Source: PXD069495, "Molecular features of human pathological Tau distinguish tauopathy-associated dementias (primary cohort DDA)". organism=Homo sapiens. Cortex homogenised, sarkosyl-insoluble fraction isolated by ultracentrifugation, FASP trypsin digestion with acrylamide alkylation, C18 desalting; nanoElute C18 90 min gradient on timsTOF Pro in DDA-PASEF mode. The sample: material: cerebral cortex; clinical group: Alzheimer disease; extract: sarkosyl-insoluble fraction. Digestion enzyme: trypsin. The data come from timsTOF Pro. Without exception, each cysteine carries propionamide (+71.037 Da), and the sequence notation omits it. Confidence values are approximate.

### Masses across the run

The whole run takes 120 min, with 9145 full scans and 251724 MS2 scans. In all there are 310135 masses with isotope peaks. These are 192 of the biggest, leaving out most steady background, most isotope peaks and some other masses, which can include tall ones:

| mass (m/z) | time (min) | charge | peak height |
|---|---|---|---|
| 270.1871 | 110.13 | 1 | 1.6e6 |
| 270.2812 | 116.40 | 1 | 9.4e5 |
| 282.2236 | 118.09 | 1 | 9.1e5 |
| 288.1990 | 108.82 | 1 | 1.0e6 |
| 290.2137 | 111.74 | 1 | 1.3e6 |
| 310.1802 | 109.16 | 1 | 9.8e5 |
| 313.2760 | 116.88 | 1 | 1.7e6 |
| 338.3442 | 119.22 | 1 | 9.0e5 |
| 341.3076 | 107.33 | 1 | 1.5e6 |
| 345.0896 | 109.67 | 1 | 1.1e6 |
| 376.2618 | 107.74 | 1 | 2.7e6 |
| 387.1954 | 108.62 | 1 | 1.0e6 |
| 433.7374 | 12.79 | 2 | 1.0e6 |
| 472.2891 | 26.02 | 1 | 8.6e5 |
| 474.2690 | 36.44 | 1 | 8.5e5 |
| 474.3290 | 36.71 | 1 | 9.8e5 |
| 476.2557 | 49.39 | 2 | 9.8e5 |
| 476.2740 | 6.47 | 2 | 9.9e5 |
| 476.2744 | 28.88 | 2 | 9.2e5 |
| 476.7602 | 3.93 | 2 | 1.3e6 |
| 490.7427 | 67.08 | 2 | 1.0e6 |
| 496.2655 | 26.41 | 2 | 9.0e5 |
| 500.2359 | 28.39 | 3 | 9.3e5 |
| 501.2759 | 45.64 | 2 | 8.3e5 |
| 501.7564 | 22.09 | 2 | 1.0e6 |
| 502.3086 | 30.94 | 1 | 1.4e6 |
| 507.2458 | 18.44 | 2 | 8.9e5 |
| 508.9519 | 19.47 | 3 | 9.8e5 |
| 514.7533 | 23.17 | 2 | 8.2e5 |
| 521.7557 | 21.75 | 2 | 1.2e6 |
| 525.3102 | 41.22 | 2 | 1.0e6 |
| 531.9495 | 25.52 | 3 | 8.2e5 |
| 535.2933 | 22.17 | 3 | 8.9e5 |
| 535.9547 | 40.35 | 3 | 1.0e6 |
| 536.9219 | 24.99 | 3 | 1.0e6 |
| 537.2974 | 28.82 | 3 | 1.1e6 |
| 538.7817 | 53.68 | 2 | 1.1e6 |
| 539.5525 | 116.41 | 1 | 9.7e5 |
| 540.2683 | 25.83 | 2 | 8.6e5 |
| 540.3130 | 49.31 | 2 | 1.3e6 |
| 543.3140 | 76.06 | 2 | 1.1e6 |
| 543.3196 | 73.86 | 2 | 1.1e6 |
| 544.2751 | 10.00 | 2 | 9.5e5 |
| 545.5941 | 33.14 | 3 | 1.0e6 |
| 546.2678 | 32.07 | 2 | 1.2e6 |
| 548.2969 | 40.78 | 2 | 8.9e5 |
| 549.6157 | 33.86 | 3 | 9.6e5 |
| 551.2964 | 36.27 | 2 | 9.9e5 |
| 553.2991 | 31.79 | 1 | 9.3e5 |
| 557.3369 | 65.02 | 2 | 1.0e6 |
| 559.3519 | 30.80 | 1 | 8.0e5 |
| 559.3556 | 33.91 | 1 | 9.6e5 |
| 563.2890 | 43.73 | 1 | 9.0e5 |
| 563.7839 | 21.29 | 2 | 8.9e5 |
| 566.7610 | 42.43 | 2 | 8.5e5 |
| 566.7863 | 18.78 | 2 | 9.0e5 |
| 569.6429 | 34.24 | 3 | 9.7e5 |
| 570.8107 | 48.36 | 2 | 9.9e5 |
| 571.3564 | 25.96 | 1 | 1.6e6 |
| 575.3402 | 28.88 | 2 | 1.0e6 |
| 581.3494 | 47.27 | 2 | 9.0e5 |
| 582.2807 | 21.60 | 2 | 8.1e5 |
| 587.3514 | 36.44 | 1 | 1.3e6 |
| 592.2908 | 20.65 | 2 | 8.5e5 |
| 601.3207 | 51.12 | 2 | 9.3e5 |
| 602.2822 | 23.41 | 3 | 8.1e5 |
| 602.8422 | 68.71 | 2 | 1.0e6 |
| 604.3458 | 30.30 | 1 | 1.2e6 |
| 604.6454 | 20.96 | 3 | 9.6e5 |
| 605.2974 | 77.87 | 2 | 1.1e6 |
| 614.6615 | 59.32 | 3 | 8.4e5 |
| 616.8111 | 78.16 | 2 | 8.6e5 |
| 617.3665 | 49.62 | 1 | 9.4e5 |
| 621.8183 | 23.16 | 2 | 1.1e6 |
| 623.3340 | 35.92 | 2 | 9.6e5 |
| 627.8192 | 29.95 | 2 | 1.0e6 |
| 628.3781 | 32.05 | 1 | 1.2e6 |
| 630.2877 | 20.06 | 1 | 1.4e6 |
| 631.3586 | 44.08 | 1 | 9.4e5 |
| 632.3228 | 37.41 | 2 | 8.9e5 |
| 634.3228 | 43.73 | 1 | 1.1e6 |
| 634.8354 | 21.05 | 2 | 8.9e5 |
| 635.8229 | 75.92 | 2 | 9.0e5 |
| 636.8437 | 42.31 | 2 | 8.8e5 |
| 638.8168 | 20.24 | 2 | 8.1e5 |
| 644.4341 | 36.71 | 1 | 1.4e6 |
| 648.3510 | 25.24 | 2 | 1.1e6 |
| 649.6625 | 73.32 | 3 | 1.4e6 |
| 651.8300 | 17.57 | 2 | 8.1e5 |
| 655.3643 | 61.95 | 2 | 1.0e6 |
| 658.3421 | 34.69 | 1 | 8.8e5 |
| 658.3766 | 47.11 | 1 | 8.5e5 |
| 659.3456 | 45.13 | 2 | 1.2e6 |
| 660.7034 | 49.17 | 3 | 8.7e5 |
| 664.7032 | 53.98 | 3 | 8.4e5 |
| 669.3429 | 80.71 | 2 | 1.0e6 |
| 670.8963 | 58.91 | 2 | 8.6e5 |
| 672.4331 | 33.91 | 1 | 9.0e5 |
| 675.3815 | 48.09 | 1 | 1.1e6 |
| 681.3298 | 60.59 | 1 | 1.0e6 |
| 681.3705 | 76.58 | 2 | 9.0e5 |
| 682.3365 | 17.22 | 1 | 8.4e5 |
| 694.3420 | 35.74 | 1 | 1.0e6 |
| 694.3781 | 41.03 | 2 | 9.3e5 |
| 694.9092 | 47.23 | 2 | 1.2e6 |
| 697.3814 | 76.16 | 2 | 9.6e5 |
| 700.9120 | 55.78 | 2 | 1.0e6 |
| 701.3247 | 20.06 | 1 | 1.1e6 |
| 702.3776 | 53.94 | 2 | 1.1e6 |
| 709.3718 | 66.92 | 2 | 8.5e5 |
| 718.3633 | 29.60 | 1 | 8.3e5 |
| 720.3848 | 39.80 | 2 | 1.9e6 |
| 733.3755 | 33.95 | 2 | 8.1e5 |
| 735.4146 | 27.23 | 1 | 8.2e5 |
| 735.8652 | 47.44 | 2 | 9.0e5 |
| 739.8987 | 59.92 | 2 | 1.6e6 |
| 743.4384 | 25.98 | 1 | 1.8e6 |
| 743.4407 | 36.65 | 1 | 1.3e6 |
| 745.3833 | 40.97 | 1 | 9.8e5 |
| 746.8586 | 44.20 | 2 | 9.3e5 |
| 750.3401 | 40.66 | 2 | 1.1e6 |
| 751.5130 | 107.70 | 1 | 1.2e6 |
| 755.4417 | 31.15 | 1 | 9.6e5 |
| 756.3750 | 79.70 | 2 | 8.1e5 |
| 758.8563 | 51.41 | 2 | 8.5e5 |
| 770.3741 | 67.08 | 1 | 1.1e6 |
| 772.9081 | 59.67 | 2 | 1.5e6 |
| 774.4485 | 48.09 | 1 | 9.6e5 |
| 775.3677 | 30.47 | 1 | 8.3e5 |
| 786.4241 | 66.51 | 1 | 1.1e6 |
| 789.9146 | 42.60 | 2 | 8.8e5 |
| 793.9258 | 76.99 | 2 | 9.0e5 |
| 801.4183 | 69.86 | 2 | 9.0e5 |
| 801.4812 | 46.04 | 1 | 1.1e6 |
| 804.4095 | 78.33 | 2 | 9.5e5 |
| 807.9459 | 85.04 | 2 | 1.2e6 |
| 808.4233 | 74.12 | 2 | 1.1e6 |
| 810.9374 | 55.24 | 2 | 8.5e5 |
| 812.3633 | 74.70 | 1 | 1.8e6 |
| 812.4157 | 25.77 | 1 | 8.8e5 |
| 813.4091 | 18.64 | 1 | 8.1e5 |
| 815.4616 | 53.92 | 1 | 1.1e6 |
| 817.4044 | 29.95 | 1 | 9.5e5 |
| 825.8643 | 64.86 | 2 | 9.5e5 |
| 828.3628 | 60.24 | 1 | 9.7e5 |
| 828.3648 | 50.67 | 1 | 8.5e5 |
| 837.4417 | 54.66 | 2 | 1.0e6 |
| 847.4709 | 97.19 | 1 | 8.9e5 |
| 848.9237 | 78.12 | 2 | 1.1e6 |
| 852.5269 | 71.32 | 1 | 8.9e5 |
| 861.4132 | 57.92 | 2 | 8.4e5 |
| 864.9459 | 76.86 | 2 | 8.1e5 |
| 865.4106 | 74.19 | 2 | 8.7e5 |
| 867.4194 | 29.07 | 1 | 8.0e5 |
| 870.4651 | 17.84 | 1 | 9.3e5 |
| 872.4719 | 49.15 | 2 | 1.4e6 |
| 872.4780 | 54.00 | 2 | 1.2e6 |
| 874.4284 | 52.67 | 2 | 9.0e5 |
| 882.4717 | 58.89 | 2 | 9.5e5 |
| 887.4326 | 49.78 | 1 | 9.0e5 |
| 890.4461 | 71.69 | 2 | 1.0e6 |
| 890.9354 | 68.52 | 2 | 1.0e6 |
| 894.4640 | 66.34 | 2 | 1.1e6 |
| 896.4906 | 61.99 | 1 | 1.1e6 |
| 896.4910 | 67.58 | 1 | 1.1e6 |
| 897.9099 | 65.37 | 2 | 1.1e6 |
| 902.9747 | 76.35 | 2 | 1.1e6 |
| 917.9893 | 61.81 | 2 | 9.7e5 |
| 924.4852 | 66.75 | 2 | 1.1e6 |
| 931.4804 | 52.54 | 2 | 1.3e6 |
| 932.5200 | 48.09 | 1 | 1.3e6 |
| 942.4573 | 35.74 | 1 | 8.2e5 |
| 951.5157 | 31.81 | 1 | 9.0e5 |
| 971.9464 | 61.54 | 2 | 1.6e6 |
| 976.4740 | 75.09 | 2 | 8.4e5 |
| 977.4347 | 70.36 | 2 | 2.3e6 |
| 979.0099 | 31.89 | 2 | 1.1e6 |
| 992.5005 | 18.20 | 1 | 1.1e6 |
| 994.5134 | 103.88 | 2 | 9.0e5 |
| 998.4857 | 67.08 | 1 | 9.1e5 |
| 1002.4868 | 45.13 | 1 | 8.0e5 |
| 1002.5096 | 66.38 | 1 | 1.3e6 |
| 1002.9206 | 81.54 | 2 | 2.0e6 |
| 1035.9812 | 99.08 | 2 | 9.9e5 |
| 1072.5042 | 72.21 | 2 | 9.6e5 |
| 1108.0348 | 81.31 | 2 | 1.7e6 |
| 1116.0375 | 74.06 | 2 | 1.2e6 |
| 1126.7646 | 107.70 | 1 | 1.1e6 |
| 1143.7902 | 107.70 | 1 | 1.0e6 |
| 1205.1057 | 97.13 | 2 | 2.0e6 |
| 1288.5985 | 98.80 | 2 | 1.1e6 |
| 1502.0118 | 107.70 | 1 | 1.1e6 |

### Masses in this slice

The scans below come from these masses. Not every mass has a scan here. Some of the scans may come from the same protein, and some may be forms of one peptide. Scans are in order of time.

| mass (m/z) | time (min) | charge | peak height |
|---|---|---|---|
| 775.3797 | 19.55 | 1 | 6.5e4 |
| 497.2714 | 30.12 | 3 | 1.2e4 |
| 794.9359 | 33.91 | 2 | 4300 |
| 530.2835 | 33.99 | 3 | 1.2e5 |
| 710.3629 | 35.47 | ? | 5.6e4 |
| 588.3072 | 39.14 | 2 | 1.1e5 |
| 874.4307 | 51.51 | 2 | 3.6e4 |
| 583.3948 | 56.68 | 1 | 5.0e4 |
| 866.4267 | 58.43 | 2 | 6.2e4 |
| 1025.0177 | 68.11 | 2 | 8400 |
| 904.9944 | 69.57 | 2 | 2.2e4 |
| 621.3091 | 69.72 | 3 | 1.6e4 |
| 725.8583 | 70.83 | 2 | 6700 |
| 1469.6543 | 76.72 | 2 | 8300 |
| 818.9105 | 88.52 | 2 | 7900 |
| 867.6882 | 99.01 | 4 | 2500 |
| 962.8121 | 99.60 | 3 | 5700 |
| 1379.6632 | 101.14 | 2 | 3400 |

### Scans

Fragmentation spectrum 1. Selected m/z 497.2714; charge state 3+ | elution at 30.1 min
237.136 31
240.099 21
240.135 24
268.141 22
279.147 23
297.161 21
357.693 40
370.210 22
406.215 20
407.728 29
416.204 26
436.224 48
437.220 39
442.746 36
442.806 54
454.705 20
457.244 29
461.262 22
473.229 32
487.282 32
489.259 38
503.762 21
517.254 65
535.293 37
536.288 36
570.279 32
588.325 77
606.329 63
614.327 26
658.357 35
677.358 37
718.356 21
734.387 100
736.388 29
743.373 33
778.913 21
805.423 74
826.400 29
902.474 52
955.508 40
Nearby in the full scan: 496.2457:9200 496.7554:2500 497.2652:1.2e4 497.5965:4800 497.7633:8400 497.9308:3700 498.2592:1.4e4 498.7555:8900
Proposed sequence: VHIHTPAGAAVSAMK
How sure: 0.99
Explained peaks:
- 237.14: b2
- 436.22: y4
- 442.75: b9++
- 487.28: b4
- 489.26: internal HIHT
- 535.29: y5
- 588.33: b5
- 606.33: y6
- 677.36: y7
- 734.39: y8
- 805.42: y9
- 902.47: y10
- 955.51: b10

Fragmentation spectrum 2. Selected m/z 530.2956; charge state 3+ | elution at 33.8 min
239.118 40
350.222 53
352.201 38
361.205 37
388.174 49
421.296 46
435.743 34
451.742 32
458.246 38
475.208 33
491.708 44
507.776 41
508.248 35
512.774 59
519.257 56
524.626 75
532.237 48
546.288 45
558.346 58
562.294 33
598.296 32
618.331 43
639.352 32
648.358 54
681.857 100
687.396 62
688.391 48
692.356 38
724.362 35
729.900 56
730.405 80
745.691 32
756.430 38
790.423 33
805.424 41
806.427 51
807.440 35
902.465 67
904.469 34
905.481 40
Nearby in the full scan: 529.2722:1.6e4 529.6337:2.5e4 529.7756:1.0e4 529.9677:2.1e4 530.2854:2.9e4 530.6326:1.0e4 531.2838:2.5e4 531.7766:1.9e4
Proposed sequence: VVHIHTPAGAAVSAMK
How sure: 0.40
Explained peaks:
- 451.74: y10++
- 524.63: p-NH3+++
- 618.33: y13-H2O++
- 687.40: b6
- 805.42: y9
- 902.47: y10

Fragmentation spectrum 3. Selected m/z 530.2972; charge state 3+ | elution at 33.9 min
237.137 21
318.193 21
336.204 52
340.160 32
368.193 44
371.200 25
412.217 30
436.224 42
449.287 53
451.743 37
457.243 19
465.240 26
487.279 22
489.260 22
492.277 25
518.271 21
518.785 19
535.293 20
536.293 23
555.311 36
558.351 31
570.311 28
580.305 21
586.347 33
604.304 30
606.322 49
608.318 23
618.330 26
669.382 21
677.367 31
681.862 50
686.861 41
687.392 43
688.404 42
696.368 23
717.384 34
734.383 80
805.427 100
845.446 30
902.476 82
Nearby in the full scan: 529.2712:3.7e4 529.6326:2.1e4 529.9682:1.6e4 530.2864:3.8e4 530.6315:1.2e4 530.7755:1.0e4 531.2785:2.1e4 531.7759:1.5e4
Against scan 1, the neutral mass is about 99.08 Da heavier. Recurring here: that scan's y4, y5, y7, y8, y9 and y10. Moved by the same mass, divided by the ion's charge: scan 1's b2 to 336.20 (b3 here), b4 to 586.35 (b5 here), b5 to 687.39 (b6 here), b9++ to 492.28 (b10++ here).
Proposed sequence: VVHIHTPAGAAVSAMK
How sure: 0.99
Explained peaks:
- 237.14: internal VH
- 318.19: b3-H2O
- 336.20: b3
- 368.19: internal PAGAA
- 436.22: y4
- 449.29: b4
- 451.74: y10++
- 487.28: internal VHIH
- 489.26: internal HIHT
- 492.28: b10++
- 518.79: b11-H2O++
- 535.29: y5
- 558.35: a5
- 586.35: b5
- 618.33: y13-H2O++
- 669.38: b6-H2O
- 677.37: y7
- 686.86: y14-H2O++
- 687.39: b6
- 734.38: y8
- 805.43: y9
- 902.48: y10

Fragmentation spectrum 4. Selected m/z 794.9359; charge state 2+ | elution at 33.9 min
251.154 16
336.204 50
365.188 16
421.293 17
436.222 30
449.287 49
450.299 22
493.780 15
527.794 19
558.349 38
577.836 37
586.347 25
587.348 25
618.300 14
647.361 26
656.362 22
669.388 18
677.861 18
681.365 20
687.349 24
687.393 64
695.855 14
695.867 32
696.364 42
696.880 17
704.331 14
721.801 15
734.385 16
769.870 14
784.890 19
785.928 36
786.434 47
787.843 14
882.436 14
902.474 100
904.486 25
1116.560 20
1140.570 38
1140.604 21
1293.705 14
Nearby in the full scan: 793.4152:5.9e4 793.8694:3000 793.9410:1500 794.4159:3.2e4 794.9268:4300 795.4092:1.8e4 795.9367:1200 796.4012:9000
The same neutral mass as scan 3, in a different charge state and at about the same time. The peaks in common include that scan's b3, b4, b5, b6, y4, y8 and y10.
Proposed sequence: VVHIHTPAGAAVSAMK
How sure: 0.99
Explained peaks:
- 336.20: b3
- 421.29: a4
- 436.22: y4
- 449.29: b4
- 527.79: b11++
- 558.35: a5
- 586.35: b5
- 647.36: b14-H2O++
- 656.36: b14++
- 669.39: b6-H2O
- 687.35: y14-NH3++
- 687.39: b6
- 695.87: y14++
- 696.36: y14++ isotope
- 734.39: y8
- 785.93: p-H2O++
- 786.43: p-H2O++ isotope
- 902.47: y10
- 1293.71: b14-H2O

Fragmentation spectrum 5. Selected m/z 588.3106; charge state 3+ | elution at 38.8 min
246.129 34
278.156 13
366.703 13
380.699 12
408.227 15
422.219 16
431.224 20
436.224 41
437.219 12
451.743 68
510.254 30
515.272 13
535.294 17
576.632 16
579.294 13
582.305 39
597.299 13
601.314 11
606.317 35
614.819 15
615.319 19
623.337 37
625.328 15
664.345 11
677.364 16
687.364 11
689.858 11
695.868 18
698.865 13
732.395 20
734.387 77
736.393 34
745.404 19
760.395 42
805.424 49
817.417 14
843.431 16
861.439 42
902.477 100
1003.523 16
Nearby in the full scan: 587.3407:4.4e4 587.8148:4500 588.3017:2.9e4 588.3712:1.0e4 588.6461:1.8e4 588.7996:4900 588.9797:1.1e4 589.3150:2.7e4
Against scan 3, this peptide measures about 174.04 Da heavier. Recurring here: that scan's y4, y5, y7, y8, y9, y10 and y10++. Moved by the same mass, divided by the ion's charge: scan 3's b3 to 510.25 (b4 here), b4 to 623.34 (b5 here), b5 to 760.40 (b6 here), b6 to 861.44 (b7 here), b10++ to 579.29 (b11++ here).
Proposed sequence: CVVHIHTPAGAAVSAMK
How sure: 0.99
Explained peaks:
- 246.13: a2
- 278.16: y2
- 380.70: b6++
- 422.22: b7-H2O++
- 431.22: b7++
- 436.22: y4
- 451.74: y10++
- 510.25: b4
- 515.27: b9++
- 535.29: y5
- 579.29: b11++
- 582.31: p-H2O+++
- 606.32: y6
- 614.82: b12++
- 615.32: b12++ isotope
- 623.34: b5
- 664.35: b13++
- 677.36: y7
- 687.36: y14-NH3++
- 695.87: y14++
- 698.87: b14-H2O++
- 732.40: a6
- 734.39: y8
- 736.39: y15-H2O++
- 745.40: y15++
- 760.40: b6
- 805.42: y9
- 843.43: b7-H2O
- 861.44: b7
- 902.48: y10
- 1003.52: y11

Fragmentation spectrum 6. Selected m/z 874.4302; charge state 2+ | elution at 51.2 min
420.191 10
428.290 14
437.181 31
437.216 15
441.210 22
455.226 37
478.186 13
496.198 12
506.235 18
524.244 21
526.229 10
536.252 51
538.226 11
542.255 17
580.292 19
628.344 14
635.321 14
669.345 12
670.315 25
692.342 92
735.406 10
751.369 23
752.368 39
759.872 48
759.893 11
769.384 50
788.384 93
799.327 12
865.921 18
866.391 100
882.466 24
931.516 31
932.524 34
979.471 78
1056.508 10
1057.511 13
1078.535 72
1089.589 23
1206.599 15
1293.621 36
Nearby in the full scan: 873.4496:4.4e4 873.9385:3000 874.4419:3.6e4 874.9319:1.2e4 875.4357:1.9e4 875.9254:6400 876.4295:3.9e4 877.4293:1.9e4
Proposed sequence: TAGPQSQVLCGVVM[Oxidation]DR
How sure: 0.99
Explained peaks:
- 437.18: y3
- 437.22: b5-H2O
- 441.21: internal PQSQ
- 455.23: b5
- 524.24: b6-H2O
- 536.25: y4
- 542.26: b6
- 628.34: y6-CH4SO
- 635.32: y5
- 670.32: b7
- 692.34: y6
- 751.37: b8-H2O
- 752.37: b8-NH3
- 759.87: y13++
- 769.38: b8
- 788.38: y14++
- 865.92: p-NH3++
- 866.39: y7
- 882.47: b9
- 979.47: y8
- 1056.51: b10
- 1057.51: b10 isotope
- 1078.54: y9
- 1206.60: y10
- 1293.62: y11

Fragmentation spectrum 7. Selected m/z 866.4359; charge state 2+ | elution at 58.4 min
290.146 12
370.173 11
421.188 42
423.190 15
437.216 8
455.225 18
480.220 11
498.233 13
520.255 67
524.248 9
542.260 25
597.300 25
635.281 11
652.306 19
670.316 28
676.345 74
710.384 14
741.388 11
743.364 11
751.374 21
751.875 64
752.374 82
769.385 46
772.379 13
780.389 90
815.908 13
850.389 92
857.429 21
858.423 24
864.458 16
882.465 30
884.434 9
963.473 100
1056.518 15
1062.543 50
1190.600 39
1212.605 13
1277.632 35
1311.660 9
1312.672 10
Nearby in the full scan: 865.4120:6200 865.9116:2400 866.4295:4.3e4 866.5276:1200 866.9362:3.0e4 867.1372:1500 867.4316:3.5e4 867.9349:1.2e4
Compared with scan 6, this peptide measures about 15.99 Da lighter. The peaks in common include that scan's b5, b6, b7, b8, b9 and b10. Shifted by that mass: that scan's y3 to 421.19, y4 to 520.26, y6 to 676.35, y7 to 850.39, y8 to 963.47.
Proposed sequence: TAGPQSQVLCGVVMDR
How sure: 0.99
Explained peaks:
- 290.15: y2
- 370.17: internal GPQS
- 421.19: y3
- 437.22: b5-H2O
- 455.23: b5
- 520.26: y4
- 524.25: b6-H2O
- 542.26: b6
- 652.31: b7-H2O
- 670.32: b7
- 676.35: y6
- 741.39: a8
- 743.36: y13-NH3++
- 751.37: b8-H2O
- 751.88: y13++
- 752.37: y13++ isotope
- 769.39: b8
- 780.39: y14++
- 815.91: y15++
- 850.39: y7
- 857.43: p-H2O++
- 864.46: b9-H2O
- 882.47: b9
- 963.47: y8
- 1056.52: b10
- 1062.54: y9
- 1190.60: y10
- 1212.61: b12
- 1277.63: y11
- 1311.66: b13
- 1312.67: b13 isotope

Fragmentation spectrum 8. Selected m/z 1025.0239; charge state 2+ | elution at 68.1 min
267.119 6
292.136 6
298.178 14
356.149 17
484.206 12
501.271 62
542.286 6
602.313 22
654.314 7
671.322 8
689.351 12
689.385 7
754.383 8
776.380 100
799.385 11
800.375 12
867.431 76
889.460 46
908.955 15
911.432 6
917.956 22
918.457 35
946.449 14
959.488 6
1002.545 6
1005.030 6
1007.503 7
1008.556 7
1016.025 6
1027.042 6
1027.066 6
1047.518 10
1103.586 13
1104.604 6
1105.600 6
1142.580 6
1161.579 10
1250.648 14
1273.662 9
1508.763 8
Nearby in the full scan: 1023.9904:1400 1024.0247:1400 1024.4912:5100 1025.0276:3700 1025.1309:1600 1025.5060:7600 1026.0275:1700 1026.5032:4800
Proposed sequence: ITTPEEQFTLISSTPQEK
How sure: 0.99
Explained peaks:
- 298.18: b3-H2O
- 484.21: internal PEEQ
- 501.27: y4
- 542.29: b5
- 602.31: y5
- 671.32: b6
- 689.35: y6
- 754.38: y13++
- 776.38: y7
- 799.39: b7
- 867.43: y15++
- 889.46: y8
- 908.96: y16-H2O++
- 917.96: y16++
- 918.46: a8
- 946.45: b8
- 1002.55: y9
- 1016.03: p-H2O++
- 1103.59: y10
- 1142.58: b10-H2O
- 1250.65: y11
- 1273.66: b11

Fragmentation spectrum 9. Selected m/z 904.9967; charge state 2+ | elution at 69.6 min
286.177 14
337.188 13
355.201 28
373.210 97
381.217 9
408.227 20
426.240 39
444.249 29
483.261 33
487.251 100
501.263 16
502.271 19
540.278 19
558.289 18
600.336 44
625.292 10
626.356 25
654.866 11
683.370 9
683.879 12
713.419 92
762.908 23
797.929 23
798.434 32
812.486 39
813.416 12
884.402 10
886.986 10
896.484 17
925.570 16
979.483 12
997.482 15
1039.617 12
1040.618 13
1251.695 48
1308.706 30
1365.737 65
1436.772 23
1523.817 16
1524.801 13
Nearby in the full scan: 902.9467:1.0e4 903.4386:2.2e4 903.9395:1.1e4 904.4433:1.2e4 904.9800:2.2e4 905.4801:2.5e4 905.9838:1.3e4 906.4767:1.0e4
Proposed sequence: TLASAGGPDNLVLLNPEK
How sure: 0.99
Explained peaks:
- 286.18: b3
- 355.20: b4-H2O
- 373.21: b4
- 426.24: b5-H2O
- 444.25: b5
- 483.26: b6-H2O
- 487.25: y4
- 501.26: b6
- 540.28: b7-H2O
- 558.29: b7
- 600.34: y5
- 626.36: y11++
- 654.87: y12++
- 683.37: y13++
- 713.42: y6
- 797.93: y16++
- 798.43: y16++ isotope
- 812.49: y7
- 884.40: b10
- 896.48: p-NH3++
- 925.57: y8
- 979.48: b11-H2O
- 997.48: b11
- 1039.62: y9
- 1040.62: y9 isotope
- 1251.70: y11
- 1308.71: y12
- 1365.74: y13
- 1436.77: b15
- 1523.82: y15

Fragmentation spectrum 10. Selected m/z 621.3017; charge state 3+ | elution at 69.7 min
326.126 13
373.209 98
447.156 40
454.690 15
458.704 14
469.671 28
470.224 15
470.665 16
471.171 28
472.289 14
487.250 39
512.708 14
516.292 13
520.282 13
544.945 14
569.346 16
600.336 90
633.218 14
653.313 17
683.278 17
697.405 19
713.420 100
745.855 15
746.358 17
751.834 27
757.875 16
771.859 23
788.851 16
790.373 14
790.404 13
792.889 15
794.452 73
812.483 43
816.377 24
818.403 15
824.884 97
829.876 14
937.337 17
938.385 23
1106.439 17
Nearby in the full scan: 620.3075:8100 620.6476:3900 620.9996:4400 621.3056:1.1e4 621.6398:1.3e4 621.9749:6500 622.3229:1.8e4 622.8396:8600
Proposed sequence: TLASAGGPDNLVLLNPEK + an iron(III) ion in place of three protons (+52.911 Da) (site open)
How sure: 0.40
Explained peaks:
- 373.21: b4
- 470.22: y4-NH3
- 487.25: y4
- 600.34: y5
- 713.42: y6
- 788.85: y15++
- 812.48: y7
- 937.34: b10

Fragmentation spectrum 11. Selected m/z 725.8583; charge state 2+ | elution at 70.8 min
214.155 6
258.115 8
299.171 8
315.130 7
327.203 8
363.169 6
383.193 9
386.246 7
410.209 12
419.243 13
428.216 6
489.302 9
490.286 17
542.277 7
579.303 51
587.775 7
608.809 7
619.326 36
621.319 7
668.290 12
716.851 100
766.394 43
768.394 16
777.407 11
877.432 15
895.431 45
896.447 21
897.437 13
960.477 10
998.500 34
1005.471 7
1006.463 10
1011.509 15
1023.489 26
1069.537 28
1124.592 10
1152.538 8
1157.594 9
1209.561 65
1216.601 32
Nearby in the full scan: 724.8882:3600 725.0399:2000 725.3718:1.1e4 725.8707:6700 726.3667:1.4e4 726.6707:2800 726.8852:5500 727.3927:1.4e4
Proposed sequence: QIGEQEFEALMR
How sure: 0.99
Explained peaks:
- 214.16: a2
- 299.17: b3
- 315.13: internal GEQ
- 410.21: b4-H2O
- 419.24: y3
- 428.22: b4
- 490.29: y4
- 619.33: y5
- 668.29: b6-NH3
- 716.85: p-H2O++
- 766.39: y6
- 877.43: y7-H2O
- 895.43: y7
- 1005.47: y8-H2O
- 1006.46: y8-NH3
- 1023.49: y8
- 1152.54: y9
- 1209.56: y10

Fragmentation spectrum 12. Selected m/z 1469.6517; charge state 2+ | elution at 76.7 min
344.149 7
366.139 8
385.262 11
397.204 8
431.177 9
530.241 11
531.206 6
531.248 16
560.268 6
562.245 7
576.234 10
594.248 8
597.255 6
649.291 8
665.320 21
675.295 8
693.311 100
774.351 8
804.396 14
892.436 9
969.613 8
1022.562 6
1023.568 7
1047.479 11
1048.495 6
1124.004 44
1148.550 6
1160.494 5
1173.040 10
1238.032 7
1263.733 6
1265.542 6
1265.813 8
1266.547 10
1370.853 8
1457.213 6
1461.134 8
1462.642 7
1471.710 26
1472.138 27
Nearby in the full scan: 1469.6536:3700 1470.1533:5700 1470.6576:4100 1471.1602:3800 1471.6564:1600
Proposed sequence: YSDVEVPASVTGYSFASDGDSGTCSPLR
How sure: 0.90
Explained peaks:
- 385.26: y3
- 431.18: internal SDVE
- 576.23: b5-H2O
- 594.25: b5
- 665.32: a6
- 675.30: b6-H2O
- 693.31: b6
- 804.40: y7
- 1047.48: b10
- 1148.55: b11
- 1160.49: y11-H2O
- 1173.04: y23++
- 1265.54: y12
- 1266.55: y12 isotope
- 1461.13: p-NH3++

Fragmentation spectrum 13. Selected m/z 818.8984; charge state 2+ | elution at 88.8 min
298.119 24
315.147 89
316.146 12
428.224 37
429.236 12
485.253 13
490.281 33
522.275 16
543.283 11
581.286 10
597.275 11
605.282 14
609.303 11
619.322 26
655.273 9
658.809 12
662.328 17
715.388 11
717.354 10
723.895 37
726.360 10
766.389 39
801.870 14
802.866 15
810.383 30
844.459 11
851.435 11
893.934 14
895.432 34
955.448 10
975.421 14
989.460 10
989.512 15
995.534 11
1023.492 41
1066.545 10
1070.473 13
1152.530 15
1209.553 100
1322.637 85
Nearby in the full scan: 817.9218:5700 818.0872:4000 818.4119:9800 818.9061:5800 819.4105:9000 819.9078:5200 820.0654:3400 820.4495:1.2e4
Relative to scan 11, this peptide measures about 186.08 Da heavier. Shared peaks include scan 11's y4, y5, y6, y7, y8, y9 and y10. Shifted by that mass: scan 11's b3 to 485.25 (b4 here).
Proposed sequence: WQIGEQEFEALMR
How sure: 0.99
Explained peaks:
- 298.12: b2-NH3
- 315.15: b2
- 428.22: b3
- 485.25: b4
- 490.28: y4
- 605.28: y10++
- 619.32: y5
- 766.39: y6
- 810.38: p-NH3++
- 895.43: y7
- 1023.49: y8
- 1152.53: y9
- 1209.55: y10
- 1322.64: y11

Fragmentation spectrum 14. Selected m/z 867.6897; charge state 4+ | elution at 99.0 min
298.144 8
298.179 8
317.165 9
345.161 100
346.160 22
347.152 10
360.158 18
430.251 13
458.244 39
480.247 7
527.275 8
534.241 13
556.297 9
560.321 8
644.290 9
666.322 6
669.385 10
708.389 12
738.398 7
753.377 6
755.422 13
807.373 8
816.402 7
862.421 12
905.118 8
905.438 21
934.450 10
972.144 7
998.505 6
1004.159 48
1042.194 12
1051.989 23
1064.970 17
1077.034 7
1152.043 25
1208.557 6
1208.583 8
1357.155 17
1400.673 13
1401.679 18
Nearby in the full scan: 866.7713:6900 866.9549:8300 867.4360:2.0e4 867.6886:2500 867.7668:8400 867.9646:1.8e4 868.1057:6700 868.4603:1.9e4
Proposed sequence: CGLLPISPEALSLGEVAYHDYHGILVDEEEK
How sure: 0.90
Explained peaks:
- 298.18: internal PIS
- 317.17: a3
- 345.16: b3
- 430.25: a4
- 458.24: b4
- 534.24: y4
- 666.32: y11++
- 755.42: b7
- 905.12: y24+++
- 1004.16: y27+++
- 1051.99: y18++
- 1152.04: y20++
- 1208.58: y21++
- 1357.16: y24++
- 1400.67: y25++

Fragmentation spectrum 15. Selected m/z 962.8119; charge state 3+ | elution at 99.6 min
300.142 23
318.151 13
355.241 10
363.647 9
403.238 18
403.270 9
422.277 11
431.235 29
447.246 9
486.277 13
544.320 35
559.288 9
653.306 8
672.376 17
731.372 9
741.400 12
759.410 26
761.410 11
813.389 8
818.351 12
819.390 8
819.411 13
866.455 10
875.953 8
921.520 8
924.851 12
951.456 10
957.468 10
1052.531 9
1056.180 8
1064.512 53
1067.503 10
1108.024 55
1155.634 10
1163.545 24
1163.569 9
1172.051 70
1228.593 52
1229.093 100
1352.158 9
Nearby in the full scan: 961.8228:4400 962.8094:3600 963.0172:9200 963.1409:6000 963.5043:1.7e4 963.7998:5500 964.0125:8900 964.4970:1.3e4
Proposed sequence: VSMILQSPAFCEELESMIQEQFKK
How sure: 0.90
Explained peaks:
- 300.14: b3-H2O
- 318.15: b3
- 403.24: a4
- 422.28: y3
- 431.24: b4
- 486.28: internal MILQ
- 544.32: b5
- 672.38: b6
- 741.40: b7-H2O
- 759.41: b7
- 1064.51: y17++
- 1108.02: y18++
- 1163.55: y19-NH3++
- 1172.05: y19++
- 1228.59: y20++
- 1229.09: y20++ isotope

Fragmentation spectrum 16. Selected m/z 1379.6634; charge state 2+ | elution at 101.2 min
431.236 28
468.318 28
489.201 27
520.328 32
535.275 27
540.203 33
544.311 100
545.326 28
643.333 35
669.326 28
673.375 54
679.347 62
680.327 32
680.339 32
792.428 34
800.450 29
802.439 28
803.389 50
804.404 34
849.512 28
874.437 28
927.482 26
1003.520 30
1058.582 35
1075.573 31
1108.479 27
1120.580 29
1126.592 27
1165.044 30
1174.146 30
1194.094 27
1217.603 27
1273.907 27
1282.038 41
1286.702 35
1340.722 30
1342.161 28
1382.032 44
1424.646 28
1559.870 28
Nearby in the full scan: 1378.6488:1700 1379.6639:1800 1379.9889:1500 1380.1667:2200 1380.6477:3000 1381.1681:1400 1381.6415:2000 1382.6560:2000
Proposed sequence: VSMILQSPAFCEELESMIQEQFK
How sure: 0.60
Explained peaks:
- 431.24: b4
- 544.31: b5
- 679.35: y5
- 792.43: y6
- 927.48: b9

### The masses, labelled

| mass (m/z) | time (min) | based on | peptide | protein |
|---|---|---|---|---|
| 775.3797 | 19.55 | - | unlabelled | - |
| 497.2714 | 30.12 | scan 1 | VHIHTPAGAAVSAMK | ADD1 |
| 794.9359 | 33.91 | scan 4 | VVHIHTPAGAAVSAMK | ADD1 |
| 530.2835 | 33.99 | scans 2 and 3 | VVHIHTPAGAAVSAMK | ADD1 |
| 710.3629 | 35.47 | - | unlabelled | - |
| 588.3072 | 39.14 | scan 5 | CVVHIHTPAGAAVSAMK | ADD1 |
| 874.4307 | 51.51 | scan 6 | TAGPQSQVLCGVVM[Oxidation]DR | ADD1 |
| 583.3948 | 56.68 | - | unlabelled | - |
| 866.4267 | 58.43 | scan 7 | TAGPQSQVLCGVVMDR | ADD1 |
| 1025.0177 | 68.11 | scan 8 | ITTPEEQFTLISSTPQEK | ALS2 |
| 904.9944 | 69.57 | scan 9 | TLASAGGPDNLVLLNPEK | ADD1 |
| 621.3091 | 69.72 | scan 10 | TLASAGGPDNLVLLNPEK plus an iron(III) ion in place of three protons (+52.911 Da), site not determined (only a guess) | ADD1, if the peptide is right |
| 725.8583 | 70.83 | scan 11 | QIGEQEFEALMR | ADD1 |
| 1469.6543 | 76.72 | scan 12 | YSDVEVPASVTGYSFASDGDSGTCSPLR | ADD1 |
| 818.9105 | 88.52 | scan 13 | WQIGEQEFEALMR | ADD1 |
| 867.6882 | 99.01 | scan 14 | CGLLPISPEALSLGEVAYHDYHGILVDEEEK | ADD1 |
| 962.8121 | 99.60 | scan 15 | VSMILQSPAFCEELESMIQEQFKK | ADD1 |
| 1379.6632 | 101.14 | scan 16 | VSMILQSPAFCEELESMIQEQFK (uncertain) | ADD1, if the peptide is right |

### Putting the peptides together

- Scans 1, 3, 4, 5, 6, 7, 9, 11, 12, 13, 14 and 15: 10 peptides of Alpha-adducin (ADD1, P35611). These scans cover residues 58-81, 236-283, 331-348, 370-382, 407-434 and 516-531 of its 737 residues. Scans 2, 10 and 16 may belong here too.